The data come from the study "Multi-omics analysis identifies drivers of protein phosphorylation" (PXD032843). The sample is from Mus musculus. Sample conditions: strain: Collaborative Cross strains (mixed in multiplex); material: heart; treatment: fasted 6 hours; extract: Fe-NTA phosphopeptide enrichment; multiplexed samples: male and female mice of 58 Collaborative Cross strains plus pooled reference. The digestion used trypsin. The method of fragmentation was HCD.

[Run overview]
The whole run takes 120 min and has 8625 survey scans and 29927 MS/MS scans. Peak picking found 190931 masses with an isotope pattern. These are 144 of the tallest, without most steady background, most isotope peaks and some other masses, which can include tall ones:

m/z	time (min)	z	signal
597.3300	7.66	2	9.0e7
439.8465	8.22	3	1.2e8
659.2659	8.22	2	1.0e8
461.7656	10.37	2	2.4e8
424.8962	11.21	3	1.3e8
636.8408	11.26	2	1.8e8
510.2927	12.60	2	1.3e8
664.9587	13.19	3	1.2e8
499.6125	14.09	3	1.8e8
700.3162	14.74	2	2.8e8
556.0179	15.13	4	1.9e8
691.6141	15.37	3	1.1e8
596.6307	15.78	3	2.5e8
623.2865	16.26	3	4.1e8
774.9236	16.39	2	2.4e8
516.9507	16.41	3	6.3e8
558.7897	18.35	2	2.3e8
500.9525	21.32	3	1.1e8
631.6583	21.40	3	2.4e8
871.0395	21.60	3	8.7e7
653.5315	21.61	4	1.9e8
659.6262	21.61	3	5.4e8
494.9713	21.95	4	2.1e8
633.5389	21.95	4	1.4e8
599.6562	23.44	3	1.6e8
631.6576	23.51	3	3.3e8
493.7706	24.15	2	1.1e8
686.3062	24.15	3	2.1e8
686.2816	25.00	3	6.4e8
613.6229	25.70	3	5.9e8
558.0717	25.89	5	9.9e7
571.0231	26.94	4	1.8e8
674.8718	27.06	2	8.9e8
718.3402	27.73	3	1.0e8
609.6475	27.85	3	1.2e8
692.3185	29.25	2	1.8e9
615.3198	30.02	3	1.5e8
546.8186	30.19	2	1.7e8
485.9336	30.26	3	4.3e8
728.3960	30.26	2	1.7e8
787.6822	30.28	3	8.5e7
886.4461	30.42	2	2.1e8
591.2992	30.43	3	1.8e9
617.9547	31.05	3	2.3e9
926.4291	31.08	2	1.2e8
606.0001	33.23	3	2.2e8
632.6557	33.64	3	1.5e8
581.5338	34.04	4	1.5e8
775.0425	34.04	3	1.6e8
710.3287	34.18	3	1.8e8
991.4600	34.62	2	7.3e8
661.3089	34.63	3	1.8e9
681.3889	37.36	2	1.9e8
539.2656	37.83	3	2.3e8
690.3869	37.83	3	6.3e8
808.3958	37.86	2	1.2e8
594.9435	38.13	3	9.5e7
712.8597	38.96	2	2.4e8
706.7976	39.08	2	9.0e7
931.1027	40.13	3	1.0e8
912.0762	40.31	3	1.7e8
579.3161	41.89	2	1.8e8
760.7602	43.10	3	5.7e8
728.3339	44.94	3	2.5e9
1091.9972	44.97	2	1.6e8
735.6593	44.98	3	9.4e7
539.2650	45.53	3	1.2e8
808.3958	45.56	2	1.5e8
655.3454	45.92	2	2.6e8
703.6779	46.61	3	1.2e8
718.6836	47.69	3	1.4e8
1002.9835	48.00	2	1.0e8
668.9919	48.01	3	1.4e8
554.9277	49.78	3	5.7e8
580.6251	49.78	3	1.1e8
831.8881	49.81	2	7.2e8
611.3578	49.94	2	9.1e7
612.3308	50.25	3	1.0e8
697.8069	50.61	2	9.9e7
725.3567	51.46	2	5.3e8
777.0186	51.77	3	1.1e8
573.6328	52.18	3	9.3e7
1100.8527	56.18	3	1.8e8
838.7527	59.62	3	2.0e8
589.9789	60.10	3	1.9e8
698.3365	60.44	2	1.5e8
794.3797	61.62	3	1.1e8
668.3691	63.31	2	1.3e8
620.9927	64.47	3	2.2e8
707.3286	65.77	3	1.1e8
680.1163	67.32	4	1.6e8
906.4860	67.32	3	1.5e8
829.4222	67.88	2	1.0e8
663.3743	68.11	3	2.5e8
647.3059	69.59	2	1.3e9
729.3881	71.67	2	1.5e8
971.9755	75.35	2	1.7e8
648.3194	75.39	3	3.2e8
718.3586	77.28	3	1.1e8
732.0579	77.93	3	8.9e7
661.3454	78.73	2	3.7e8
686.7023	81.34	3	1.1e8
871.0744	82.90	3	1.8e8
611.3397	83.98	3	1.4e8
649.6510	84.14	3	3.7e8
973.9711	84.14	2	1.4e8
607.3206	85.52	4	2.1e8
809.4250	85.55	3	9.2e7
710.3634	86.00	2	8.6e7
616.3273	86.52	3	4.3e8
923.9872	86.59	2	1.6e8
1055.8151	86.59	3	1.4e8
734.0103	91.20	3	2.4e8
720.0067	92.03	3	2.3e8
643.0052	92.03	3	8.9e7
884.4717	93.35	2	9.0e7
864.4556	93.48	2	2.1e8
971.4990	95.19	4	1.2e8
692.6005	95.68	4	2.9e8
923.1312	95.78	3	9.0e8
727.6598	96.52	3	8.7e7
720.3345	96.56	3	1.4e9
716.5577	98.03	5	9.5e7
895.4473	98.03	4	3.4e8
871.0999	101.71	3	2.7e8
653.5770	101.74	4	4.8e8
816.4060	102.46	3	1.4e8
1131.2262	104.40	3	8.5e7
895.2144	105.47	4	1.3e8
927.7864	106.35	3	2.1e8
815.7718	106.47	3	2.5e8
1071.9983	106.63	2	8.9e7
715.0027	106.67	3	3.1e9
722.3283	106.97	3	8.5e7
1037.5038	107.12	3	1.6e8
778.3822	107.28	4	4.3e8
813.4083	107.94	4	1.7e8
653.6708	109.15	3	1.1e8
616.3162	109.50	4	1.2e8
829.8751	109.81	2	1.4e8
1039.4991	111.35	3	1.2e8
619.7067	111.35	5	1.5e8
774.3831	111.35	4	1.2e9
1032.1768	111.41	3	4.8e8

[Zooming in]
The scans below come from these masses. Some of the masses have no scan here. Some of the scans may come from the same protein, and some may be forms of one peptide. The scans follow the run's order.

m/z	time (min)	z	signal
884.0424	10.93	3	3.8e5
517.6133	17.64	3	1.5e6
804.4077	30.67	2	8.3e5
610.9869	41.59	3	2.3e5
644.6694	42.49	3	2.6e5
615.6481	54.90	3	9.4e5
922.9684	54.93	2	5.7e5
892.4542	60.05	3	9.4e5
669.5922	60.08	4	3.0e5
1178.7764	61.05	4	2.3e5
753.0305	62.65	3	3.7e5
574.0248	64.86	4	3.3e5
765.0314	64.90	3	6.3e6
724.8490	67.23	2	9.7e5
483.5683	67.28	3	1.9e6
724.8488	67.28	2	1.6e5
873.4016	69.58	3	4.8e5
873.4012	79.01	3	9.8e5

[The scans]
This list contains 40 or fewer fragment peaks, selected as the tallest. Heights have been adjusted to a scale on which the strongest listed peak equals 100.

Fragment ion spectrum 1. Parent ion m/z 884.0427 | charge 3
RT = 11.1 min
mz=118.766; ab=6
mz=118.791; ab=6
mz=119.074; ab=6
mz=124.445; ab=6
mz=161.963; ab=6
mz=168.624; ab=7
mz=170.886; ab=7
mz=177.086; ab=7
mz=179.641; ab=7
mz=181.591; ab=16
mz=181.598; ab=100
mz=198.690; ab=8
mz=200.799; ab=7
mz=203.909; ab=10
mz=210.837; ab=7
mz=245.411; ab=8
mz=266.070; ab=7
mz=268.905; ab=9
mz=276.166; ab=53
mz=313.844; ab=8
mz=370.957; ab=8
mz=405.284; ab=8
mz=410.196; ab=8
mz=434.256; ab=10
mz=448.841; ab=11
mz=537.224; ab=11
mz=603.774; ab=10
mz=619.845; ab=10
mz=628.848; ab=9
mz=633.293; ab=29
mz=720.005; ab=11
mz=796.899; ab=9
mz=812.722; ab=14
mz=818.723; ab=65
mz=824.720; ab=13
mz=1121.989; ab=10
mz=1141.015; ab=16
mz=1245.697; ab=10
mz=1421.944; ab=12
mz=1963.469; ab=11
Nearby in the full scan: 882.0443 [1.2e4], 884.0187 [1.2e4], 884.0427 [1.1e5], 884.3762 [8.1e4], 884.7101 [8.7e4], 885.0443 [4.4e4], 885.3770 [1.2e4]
Hits:
* (+304.21)-EEENK(+304.21)SS(+79.97)S(+79.97)EGGDAGNDTR (prob. 25%)
* (+304.21)-EEENK(+304.21)S(+79.97)S(+79.97)SEGGDAGNDTR (prob. 20%)
* (+304.21)-EEENK(+304.21)S(+79.97)SS(+79.97)EGGDAGNDTR (prob. 15%)
Assigned peaks, assuming the first: 276.166: y2; 434.256: b1; 619.845: b5++; 633.293: y6

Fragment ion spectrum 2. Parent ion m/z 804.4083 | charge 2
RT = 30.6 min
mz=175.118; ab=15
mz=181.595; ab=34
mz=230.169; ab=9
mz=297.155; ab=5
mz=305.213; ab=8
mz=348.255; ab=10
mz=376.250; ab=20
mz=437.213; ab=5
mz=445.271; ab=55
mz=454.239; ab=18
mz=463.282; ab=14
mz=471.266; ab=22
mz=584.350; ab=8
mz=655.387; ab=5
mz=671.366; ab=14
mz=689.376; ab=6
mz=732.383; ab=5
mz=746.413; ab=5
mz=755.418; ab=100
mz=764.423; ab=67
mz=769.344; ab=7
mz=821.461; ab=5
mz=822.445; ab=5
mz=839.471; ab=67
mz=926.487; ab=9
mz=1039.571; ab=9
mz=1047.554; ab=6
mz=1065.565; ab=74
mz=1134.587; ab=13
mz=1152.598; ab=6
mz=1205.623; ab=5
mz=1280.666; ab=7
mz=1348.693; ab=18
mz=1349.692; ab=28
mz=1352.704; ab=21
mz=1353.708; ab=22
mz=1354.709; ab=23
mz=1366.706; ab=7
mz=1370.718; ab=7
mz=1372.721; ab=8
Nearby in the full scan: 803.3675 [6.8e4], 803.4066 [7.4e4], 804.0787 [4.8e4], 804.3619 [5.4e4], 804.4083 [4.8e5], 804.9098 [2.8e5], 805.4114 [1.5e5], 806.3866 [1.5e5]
Hits:
* (+304.21)-AS(+79.97)PEPSALPAQR (prob. 99%)
Assigned peaks: 175.118: y1; 297.155: internal PAQ; 305.213: cleaved tag; 348.255: a1; 376.250: b1; 445.271: b2-H3PO4; 454.239: y4-NH3; 471.266: y4; 584.350: y5; 655.387: y6; 671.366: b4-H3PO4; 755.418: p-H3PO4++; 769.344: b4; 821.461: y8-H2O; 822.445: y8-NH3; 839.471: y8; 926.487: b7-H3PO4; 1039.571: b8-H3PO4; 1047.554: y10-H2O; 1065.565: y10; 1134.587: y11-H3PO4

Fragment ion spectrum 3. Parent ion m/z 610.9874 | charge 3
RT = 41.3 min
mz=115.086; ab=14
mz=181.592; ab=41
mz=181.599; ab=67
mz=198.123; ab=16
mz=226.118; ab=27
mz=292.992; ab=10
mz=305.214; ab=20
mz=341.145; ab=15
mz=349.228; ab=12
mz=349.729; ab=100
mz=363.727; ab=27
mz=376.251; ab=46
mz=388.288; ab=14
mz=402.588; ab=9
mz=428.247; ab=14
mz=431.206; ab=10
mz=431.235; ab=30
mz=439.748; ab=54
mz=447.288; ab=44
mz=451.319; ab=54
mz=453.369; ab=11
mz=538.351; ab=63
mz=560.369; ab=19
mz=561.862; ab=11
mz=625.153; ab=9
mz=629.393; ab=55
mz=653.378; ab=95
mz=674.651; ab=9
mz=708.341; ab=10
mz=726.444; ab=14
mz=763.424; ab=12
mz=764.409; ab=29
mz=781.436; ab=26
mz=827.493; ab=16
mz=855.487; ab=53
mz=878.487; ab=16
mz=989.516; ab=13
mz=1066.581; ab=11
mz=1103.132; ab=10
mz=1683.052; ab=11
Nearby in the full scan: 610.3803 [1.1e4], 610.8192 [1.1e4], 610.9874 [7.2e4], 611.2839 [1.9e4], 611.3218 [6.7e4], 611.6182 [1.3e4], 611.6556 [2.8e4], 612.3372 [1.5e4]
Hits:
* (+304.21)-AALS(+79.97)PEPQDSK(+304.21) (prob. 99%)
Assigned peaks: 198.123: internal PQ-CO; 226.118: internal PQ; 305.214: cleaved tag; 341.145: internal PQD; 376.251: b1; 431.235: y5-NH3++; 439.748: y5++; 447.288: b2; 451.319: y1; 538.351: y2; 560.369: b3; 629.393: b4-H3PO4; 653.378: y3; 726.444: b5-H3PO4; 763.424: y4-H2O; 764.409: y4-NH3; 781.436: y4; 855.487: b6-H3PO4; 878.487: y5; 989.516: y6-H2O

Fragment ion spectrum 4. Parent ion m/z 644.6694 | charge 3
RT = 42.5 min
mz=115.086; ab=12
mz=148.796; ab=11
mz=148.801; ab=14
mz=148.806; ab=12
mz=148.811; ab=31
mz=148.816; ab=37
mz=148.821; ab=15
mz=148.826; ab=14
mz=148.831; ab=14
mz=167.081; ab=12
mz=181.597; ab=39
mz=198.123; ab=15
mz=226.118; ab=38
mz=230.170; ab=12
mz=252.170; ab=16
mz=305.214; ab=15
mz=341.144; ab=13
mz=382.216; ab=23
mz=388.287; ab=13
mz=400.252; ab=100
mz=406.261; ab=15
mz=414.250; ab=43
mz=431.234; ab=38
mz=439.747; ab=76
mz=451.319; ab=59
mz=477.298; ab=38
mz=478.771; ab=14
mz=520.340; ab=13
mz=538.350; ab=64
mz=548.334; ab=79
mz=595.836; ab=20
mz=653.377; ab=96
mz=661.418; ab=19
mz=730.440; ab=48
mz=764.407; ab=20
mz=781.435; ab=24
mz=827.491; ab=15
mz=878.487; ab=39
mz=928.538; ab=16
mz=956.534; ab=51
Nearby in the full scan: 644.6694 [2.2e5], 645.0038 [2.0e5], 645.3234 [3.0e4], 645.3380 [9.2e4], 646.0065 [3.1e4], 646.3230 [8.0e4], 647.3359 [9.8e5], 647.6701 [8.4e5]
Compared with scan 3, this peptide measures about 101.05 Da heavier. Recurring here: that scan's y1, y2, y3, y4, y5 and y5++. Shifted by that mass: scan 3's b1 to 477.298 (b2 here), b2 to 548.334 (b3 here), b3 to 661.418 (b4 here).
Hits:
* (+304.21)-TAALS(+79.97)PEPQDSK(+304.21) (prob. 99%)
Assigned peaks: 198.123: internal PQ-CO; 226.118: internal PQ; 305.214: cleaved tag; 341.144: internal PQD; 382.216: y4-H2O++; 406.261: b1; 431.234: y5-NH3++; 439.747: y5++; 451.319: y1; 477.298: b2; 520.340: a3; 538.350: y2; 548.334: b3; 653.377: y3; 661.418: b4; 730.440: b5-H3PO4; 764.407: y4-NH3; 781.435: y4; 827.491: b6-H3PO4; 878.487: y5; 956.534: b7-H3PO4

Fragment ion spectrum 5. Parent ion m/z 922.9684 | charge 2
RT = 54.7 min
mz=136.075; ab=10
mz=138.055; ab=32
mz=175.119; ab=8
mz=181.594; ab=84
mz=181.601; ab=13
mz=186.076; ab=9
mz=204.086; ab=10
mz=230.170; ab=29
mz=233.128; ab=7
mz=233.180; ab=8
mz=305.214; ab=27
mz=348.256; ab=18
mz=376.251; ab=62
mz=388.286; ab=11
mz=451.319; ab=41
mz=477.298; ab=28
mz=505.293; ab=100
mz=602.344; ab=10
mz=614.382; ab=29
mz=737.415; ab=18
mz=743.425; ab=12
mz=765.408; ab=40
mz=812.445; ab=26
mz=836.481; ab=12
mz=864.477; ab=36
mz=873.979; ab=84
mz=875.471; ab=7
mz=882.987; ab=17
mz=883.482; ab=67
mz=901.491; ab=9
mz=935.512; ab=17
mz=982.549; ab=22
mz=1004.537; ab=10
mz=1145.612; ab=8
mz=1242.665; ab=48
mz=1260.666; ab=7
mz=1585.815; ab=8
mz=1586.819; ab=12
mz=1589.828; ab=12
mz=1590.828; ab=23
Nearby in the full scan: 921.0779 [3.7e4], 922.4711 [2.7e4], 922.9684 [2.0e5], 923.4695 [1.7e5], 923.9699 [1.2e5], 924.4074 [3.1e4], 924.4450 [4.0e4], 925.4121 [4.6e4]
Hits:
* (+304.21)-AEPYVAS(+79.97)EYK(+304.21) (prob. 99%)
Assigned peaks: 136.075: Imm-Y; 305.214: cleaved tag; 348.256: a1; 376.251: b1; 451.319: y1; 477.298: a2; 505.293: b2; 602.344: b3; 614.382: y2; 737.415: a4; 743.425: y3; 765.408: b4; 812.445: y4-H3PO4; 836.481: a5; 864.477: b5; 873.979: p-H3PO4++; 883.482: y5-H3PO4; 935.512: b6; 982.549: y6-H3PO4; 1004.537: b7-H3PO4; 1145.612: y7-H3PO4; 1242.665: y8-H3PO4

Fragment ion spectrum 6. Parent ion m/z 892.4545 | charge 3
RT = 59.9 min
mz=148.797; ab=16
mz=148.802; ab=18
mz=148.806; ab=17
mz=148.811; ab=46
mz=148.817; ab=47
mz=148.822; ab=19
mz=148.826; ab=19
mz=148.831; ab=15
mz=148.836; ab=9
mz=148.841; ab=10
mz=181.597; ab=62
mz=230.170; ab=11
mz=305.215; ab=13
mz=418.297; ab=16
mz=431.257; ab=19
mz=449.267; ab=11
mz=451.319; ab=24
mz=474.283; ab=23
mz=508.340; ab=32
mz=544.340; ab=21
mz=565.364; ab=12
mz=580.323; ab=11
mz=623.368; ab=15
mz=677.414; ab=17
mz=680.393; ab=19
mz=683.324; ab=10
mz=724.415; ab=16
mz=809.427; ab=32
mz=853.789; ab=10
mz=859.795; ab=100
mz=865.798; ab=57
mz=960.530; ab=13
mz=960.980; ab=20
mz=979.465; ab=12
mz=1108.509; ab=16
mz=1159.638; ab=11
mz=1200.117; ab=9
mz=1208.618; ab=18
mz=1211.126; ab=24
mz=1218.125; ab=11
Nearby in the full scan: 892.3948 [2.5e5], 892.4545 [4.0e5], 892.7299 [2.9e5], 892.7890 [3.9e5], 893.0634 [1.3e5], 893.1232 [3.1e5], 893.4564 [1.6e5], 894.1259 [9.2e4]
Hits:
* (+304.21)-GS(+79.97)LISTDSGNSLPDRNPEK(+304.21) (prob. 90%)
* (+304.21)-GSLIS(+79.97)TDSGNSLPDRNPEK(+304.21) (prob. 5%)
Assigned peaks, assuming the first: 305.215: cleaved tag; 431.257: b2-H3PO4; 451.319: y1; 474.283: y5++; 544.340: b3-H3PO4; 580.323: y7++; 677.414: y3; 809.427: y12++; 859.795: p-H3PO4+++; 960.530: b7-H3PO4; 960.980: y15++; 1159.638: y7

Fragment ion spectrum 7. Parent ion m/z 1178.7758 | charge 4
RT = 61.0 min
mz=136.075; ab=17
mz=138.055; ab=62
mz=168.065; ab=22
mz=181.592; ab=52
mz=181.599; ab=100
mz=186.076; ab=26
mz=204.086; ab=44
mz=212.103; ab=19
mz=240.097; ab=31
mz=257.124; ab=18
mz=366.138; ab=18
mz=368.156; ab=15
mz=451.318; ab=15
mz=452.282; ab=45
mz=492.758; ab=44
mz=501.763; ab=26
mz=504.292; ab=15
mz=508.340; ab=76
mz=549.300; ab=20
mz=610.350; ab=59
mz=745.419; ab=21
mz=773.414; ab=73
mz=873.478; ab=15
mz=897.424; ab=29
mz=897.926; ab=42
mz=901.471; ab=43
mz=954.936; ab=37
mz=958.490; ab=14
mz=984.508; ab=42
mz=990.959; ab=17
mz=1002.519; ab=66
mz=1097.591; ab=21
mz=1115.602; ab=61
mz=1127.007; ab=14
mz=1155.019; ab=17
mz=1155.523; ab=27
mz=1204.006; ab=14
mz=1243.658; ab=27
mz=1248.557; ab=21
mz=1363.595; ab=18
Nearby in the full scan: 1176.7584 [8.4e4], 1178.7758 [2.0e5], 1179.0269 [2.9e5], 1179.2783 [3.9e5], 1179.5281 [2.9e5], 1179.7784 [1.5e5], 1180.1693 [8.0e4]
Hits:
* (+304.21)-FTGYQTIQQQSSSETEGEGGNTADAS(+79.97)SEEEGDRVEDGK(+304.21) (prob. 45%)
* (+304.21)-FTGYQTIQQQSSSETEGEGGNTADASS(+79.97)EEEGDRVEDGK(+304.21) (prob. 45%)
Assigned peaks, assuming the first: 136.075: Imm-Y; 257.124: internal QQ; 451.318: y1; 452.282: b1; 504.292: y6++; 508.340: y2; 610.350: b3; 745.419: a4; 773.414: b4; 873.478: a5; 897.424: y14-H3PO4++; 897.926: y14-H3PO4++ 13C; 901.471: b5; 954.936: y15-H3PO4++; 984.508: b6-H2O; 1002.519: b6; 1097.591: b7-H2O; 1115.602: b7; 1155.019: y20-H3PO4++; 1155.523: y20-H3PO4++ 13C; 1204.006: y20++; 1243.658: b8

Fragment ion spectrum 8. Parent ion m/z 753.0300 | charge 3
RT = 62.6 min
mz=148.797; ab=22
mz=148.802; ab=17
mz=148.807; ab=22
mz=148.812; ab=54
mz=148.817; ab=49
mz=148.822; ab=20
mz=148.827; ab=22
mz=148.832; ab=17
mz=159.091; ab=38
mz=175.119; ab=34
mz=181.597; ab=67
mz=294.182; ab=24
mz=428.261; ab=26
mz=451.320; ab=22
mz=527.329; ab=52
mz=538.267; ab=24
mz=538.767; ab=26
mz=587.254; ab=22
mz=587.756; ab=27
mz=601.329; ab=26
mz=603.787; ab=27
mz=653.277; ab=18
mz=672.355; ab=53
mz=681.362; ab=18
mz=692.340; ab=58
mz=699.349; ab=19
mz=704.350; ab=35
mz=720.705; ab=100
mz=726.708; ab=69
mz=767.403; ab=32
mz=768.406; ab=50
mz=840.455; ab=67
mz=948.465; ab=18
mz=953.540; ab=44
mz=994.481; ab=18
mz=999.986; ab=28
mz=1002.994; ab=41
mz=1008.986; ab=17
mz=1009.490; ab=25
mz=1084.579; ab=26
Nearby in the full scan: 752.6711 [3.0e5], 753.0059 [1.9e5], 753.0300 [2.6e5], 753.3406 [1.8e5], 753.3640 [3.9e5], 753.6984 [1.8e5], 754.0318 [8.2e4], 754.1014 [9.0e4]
Hits:
* (+304.21)-RGS(+79.97)MNNEMLSPEVGPVR (prob. 90%)
Assigned peaks: 175.119: y1; 294.182: b3-H3PO4++; 428.261: y4; 527.329: y5; 538.267: b7-H3PO4++; 538.767: b7-H3PO4++ 13C; 587.254: b7++; 587.756: b7++ 13C; 603.787: b8-H3PO4++; 840.455: y8; 953.540: y9; 1084.579: y10

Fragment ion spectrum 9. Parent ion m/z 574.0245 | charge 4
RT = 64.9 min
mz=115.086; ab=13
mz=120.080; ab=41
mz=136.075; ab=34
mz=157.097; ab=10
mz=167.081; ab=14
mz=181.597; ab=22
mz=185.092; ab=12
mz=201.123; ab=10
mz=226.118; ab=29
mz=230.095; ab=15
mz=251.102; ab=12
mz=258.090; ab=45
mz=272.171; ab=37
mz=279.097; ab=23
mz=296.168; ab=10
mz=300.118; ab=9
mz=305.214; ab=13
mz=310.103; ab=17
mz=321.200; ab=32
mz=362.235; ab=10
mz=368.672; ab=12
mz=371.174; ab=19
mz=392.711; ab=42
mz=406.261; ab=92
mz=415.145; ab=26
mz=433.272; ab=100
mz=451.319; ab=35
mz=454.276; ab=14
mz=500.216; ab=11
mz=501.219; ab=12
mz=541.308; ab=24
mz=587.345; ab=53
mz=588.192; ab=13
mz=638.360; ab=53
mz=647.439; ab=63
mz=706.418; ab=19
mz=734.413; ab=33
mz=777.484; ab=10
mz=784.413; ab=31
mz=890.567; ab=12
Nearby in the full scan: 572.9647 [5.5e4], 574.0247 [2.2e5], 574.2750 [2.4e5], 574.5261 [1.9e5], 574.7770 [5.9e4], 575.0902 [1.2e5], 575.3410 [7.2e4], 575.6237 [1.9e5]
Hits:
* (+304.21)-QPGFPQPSPSDDPSLS(+79.97)PR (prob. 90%)
Assigned peaks: 120.080: Imm-F; 272.171: y2; 300.118: internal PSD; 305.214: cleaved tag; 368.672: y6++; 415.145: internal PSDD; 433.272: b1; 454.276: y4-H3PO4; 541.308: y5-H3PO4; 587.345: b3; 638.360: y6-H3PO4; 706.418: a4; 734.413: b4

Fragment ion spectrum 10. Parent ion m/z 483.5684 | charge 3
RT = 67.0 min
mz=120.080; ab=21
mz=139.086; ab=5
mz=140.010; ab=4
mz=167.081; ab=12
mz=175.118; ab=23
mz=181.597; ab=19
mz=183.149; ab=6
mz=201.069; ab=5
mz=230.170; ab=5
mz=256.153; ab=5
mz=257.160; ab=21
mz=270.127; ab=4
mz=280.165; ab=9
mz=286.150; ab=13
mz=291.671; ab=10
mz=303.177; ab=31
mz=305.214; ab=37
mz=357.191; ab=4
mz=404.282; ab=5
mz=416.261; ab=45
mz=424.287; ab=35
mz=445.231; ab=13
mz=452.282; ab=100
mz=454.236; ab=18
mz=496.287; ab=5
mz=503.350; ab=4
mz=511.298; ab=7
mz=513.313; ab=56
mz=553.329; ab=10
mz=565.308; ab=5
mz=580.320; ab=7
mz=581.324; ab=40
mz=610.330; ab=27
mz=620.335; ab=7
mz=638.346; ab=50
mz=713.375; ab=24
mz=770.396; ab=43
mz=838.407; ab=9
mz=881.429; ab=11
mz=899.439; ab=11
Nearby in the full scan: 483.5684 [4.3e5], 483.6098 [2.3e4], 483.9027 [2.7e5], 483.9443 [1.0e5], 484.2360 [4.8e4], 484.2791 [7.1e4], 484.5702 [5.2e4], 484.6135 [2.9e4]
Hits:
* (+304.21)-FEGMS(+79.97)PLQR (prob. 99%)
Assigned peaks: 120.080: Imm-F; 175.118: y1; 257.160: y4++; 286.150: y2-NH3; 291.671: y5-H3PO4++; 303.177: y2; 305.214: cleaved tag; 357.191: y6-H3PO4++; 416.261: y3; 424.287: a1; 452.282: b1; 496.287: y4-NH3; 513.313: y4; 553.329: a2; 581.324: b2; 620.335: b3-H2O; 638.346: b3; 713.375: y6-H3PO4; 770.396: y7-H3PO4; 838.407: b5-H3PO4; 899.439: y8-H3PO4

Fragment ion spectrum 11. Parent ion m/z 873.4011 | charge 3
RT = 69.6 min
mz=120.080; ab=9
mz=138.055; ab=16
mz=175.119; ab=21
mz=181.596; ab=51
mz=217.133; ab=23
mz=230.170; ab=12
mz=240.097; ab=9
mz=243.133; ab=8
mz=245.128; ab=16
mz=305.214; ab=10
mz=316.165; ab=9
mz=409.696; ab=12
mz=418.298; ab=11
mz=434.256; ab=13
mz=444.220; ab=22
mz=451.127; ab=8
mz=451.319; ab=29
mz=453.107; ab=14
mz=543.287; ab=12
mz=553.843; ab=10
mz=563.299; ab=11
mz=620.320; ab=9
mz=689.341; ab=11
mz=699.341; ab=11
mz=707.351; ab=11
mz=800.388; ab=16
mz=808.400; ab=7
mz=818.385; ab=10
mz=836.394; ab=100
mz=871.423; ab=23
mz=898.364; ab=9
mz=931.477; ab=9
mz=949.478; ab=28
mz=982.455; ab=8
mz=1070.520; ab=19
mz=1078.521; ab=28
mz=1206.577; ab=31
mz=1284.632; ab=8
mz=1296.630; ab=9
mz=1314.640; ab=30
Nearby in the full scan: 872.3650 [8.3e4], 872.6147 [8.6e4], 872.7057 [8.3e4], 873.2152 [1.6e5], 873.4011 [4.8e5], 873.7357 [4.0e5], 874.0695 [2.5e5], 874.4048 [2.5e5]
Hits:
* (+304.21)-EEGSELEQPFAQATSS(+79.97)VGPDR (prob. 55%)
* (+304.21)-EEGSELEQPFAQATS(+79.97)SVGPDR (prob. 40%)
Assigned peaks, assuming the first: 120.080: Imm-F; 175.119: y1; 217.133: internal PF-CO; 243.133: internal EL; 245.128: internal PF; 305.214: cleaved tag; 316.165: internal PFA; 434.256: b1; 444.220: y4; 543.287: y5; 563.299: b2; 620.320: b3; 689.341: b4-H2O; 699.341: y7-H3PO4; 707.351: b4; 800.388: y8-H3PO4; 808.400: a5; 818.385: b5-H2O; 836.394: b5; 871.423: y9-H3PO4; 898.364: y8; 949.478: b6; 1070.520: y11-H3PO4; 1078.521: b7; 1206.577: b8; 1314.640: y13-H3PO4

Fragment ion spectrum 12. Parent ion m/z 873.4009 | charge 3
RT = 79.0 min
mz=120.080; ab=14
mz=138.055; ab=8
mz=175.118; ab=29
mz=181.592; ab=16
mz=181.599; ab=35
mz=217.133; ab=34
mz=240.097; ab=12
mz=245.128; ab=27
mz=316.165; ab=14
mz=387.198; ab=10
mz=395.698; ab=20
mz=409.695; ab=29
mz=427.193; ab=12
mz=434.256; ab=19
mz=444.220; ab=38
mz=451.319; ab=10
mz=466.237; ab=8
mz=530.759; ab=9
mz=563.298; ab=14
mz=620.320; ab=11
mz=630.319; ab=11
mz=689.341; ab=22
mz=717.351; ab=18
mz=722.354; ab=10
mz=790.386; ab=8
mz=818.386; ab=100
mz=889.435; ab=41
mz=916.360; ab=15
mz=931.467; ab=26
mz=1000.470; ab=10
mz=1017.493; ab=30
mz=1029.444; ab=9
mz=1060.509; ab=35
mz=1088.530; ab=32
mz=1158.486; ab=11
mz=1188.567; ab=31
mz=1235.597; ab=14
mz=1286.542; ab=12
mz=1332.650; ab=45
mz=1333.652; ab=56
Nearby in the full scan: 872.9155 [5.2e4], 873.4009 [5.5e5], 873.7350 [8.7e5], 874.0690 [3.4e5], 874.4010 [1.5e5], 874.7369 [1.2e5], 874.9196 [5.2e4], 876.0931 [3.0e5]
Hits:
* (+304.21)-EEGS(+79.97)ELEQPFAQATSSVGPDR (prob. 99%)
Assigned peaks: 120.080: Imm-F; 175.118: y1; 217.133: internal PF-CO; 245.128: internal PF; 316.165: internal PFA; 387.198: y3; 427.193: y4-NH3; 434.256: b1; 444.220: y4; 563.298: b2; 620.320: b3; 630.319: y6; 689.341: b4-H3PO4; 717.351: y7; 889.435: y9; 916.360: b5; 931.467: b6-H3PO4; 1000.470: y10-NH3; 1017.493: y10; 1029.444: b6; 1060.509: b7-H3PO4; 1088.530: y11; 1158.486: b7; 1188.567: b8-H3PO4; 1235.597: y12; 1286.542: b8; 1332.650: y13; 1333.652: y13 13C

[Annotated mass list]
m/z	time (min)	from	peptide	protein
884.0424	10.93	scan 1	(+304.21)-EEENK(+304.21)SS(+79.97)S(+79.97)EGGDAGNDTR (only a guess)	Hdgfl3, if the peptide is right
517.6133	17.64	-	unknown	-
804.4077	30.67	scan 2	(+304.21)-AS(+79.97)PEPSALPAQR	Pitpnm1
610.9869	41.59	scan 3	(+304.21)-AALS(+79.97)PEPQDSK(+304.21)	Safb (or a close relative)
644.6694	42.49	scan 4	(+304.21)-TAALS(+79.97)PEPQDSK(+304.21)	Safb (or a close relative)
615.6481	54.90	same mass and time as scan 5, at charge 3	(+304.21)-AEPYVAS(+79.97)EYK(+304.21)	Dock9
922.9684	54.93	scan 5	(+304.21)-AEPYVAS(+79.97)EYK(+304.21)	Dock9
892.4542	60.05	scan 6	(+304.21)-GS(+79.97)LISTDSGNSLPDRNPEK(+304.21) (site uncertain)	Dock9
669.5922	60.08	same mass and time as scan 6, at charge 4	(+304.21)-GS(+79.97)LISTDSGNSLPDRNPEK(+304.21) (site uncertain)	Dock9
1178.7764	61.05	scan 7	(+304.21)-FTGYQTIQQQSSSETEGEGGNTADAS(+79.97)SEEEGDRVEDGK(+304.21) (site uncertain)	Hdgfl3
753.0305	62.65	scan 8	(+304.21)-RGS(+79.97)MNNEMLSPEVGPVR	Pitpnm1
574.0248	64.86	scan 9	(+304.21)-QPGFPQPSPSDDPSLS(+79.97)PR	Ppp1r14a
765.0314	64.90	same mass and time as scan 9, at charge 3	(+304.21)-QPGFPQPSPSDDPSLS(+79.97)PR	Ppp1r14a
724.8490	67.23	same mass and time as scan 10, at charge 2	(+304.21)-FEGMS(+79.97)PLQR	Bola1
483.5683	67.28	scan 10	(+304.21)-FEGMS(+79.97)PLQR	Bola1
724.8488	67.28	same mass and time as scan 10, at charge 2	(+304.21)-FEGMS(+79.97)PLQR	Bola1
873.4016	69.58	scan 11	(+304.21)-EEGSELEQPFAQATSS(+79.97)VGPDR (site uncertain)	Safb (or a close relative)
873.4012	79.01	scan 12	(+304.21)-EEGS(+79.97)ELEQPFAQATSSVGPDR	Safb (or a close relative)

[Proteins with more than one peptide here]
- Scans 2 and 8: 2 peptides of Membrane-associated phosphatidylinositol transfer protein 1 (Pitpnm1, O35954). These scans cover residues 591-607 and 620-631 of its 1243 residues.
- Scans 3, 4, 11 and 12: 3 peptides of Scaffold attachment factor B1 (Safb, D3YXK2). These scans cover residues 232-252 and 362-373 of its 937 residues. Each could also come from a close relative.
- Scans 5 and 6: 2 peptides of Dedicator of cytokinesis protein 9 (Dock9, Q8BIK4). These scans cover residues 930-939 and 1263-1281 of its 2055 residues.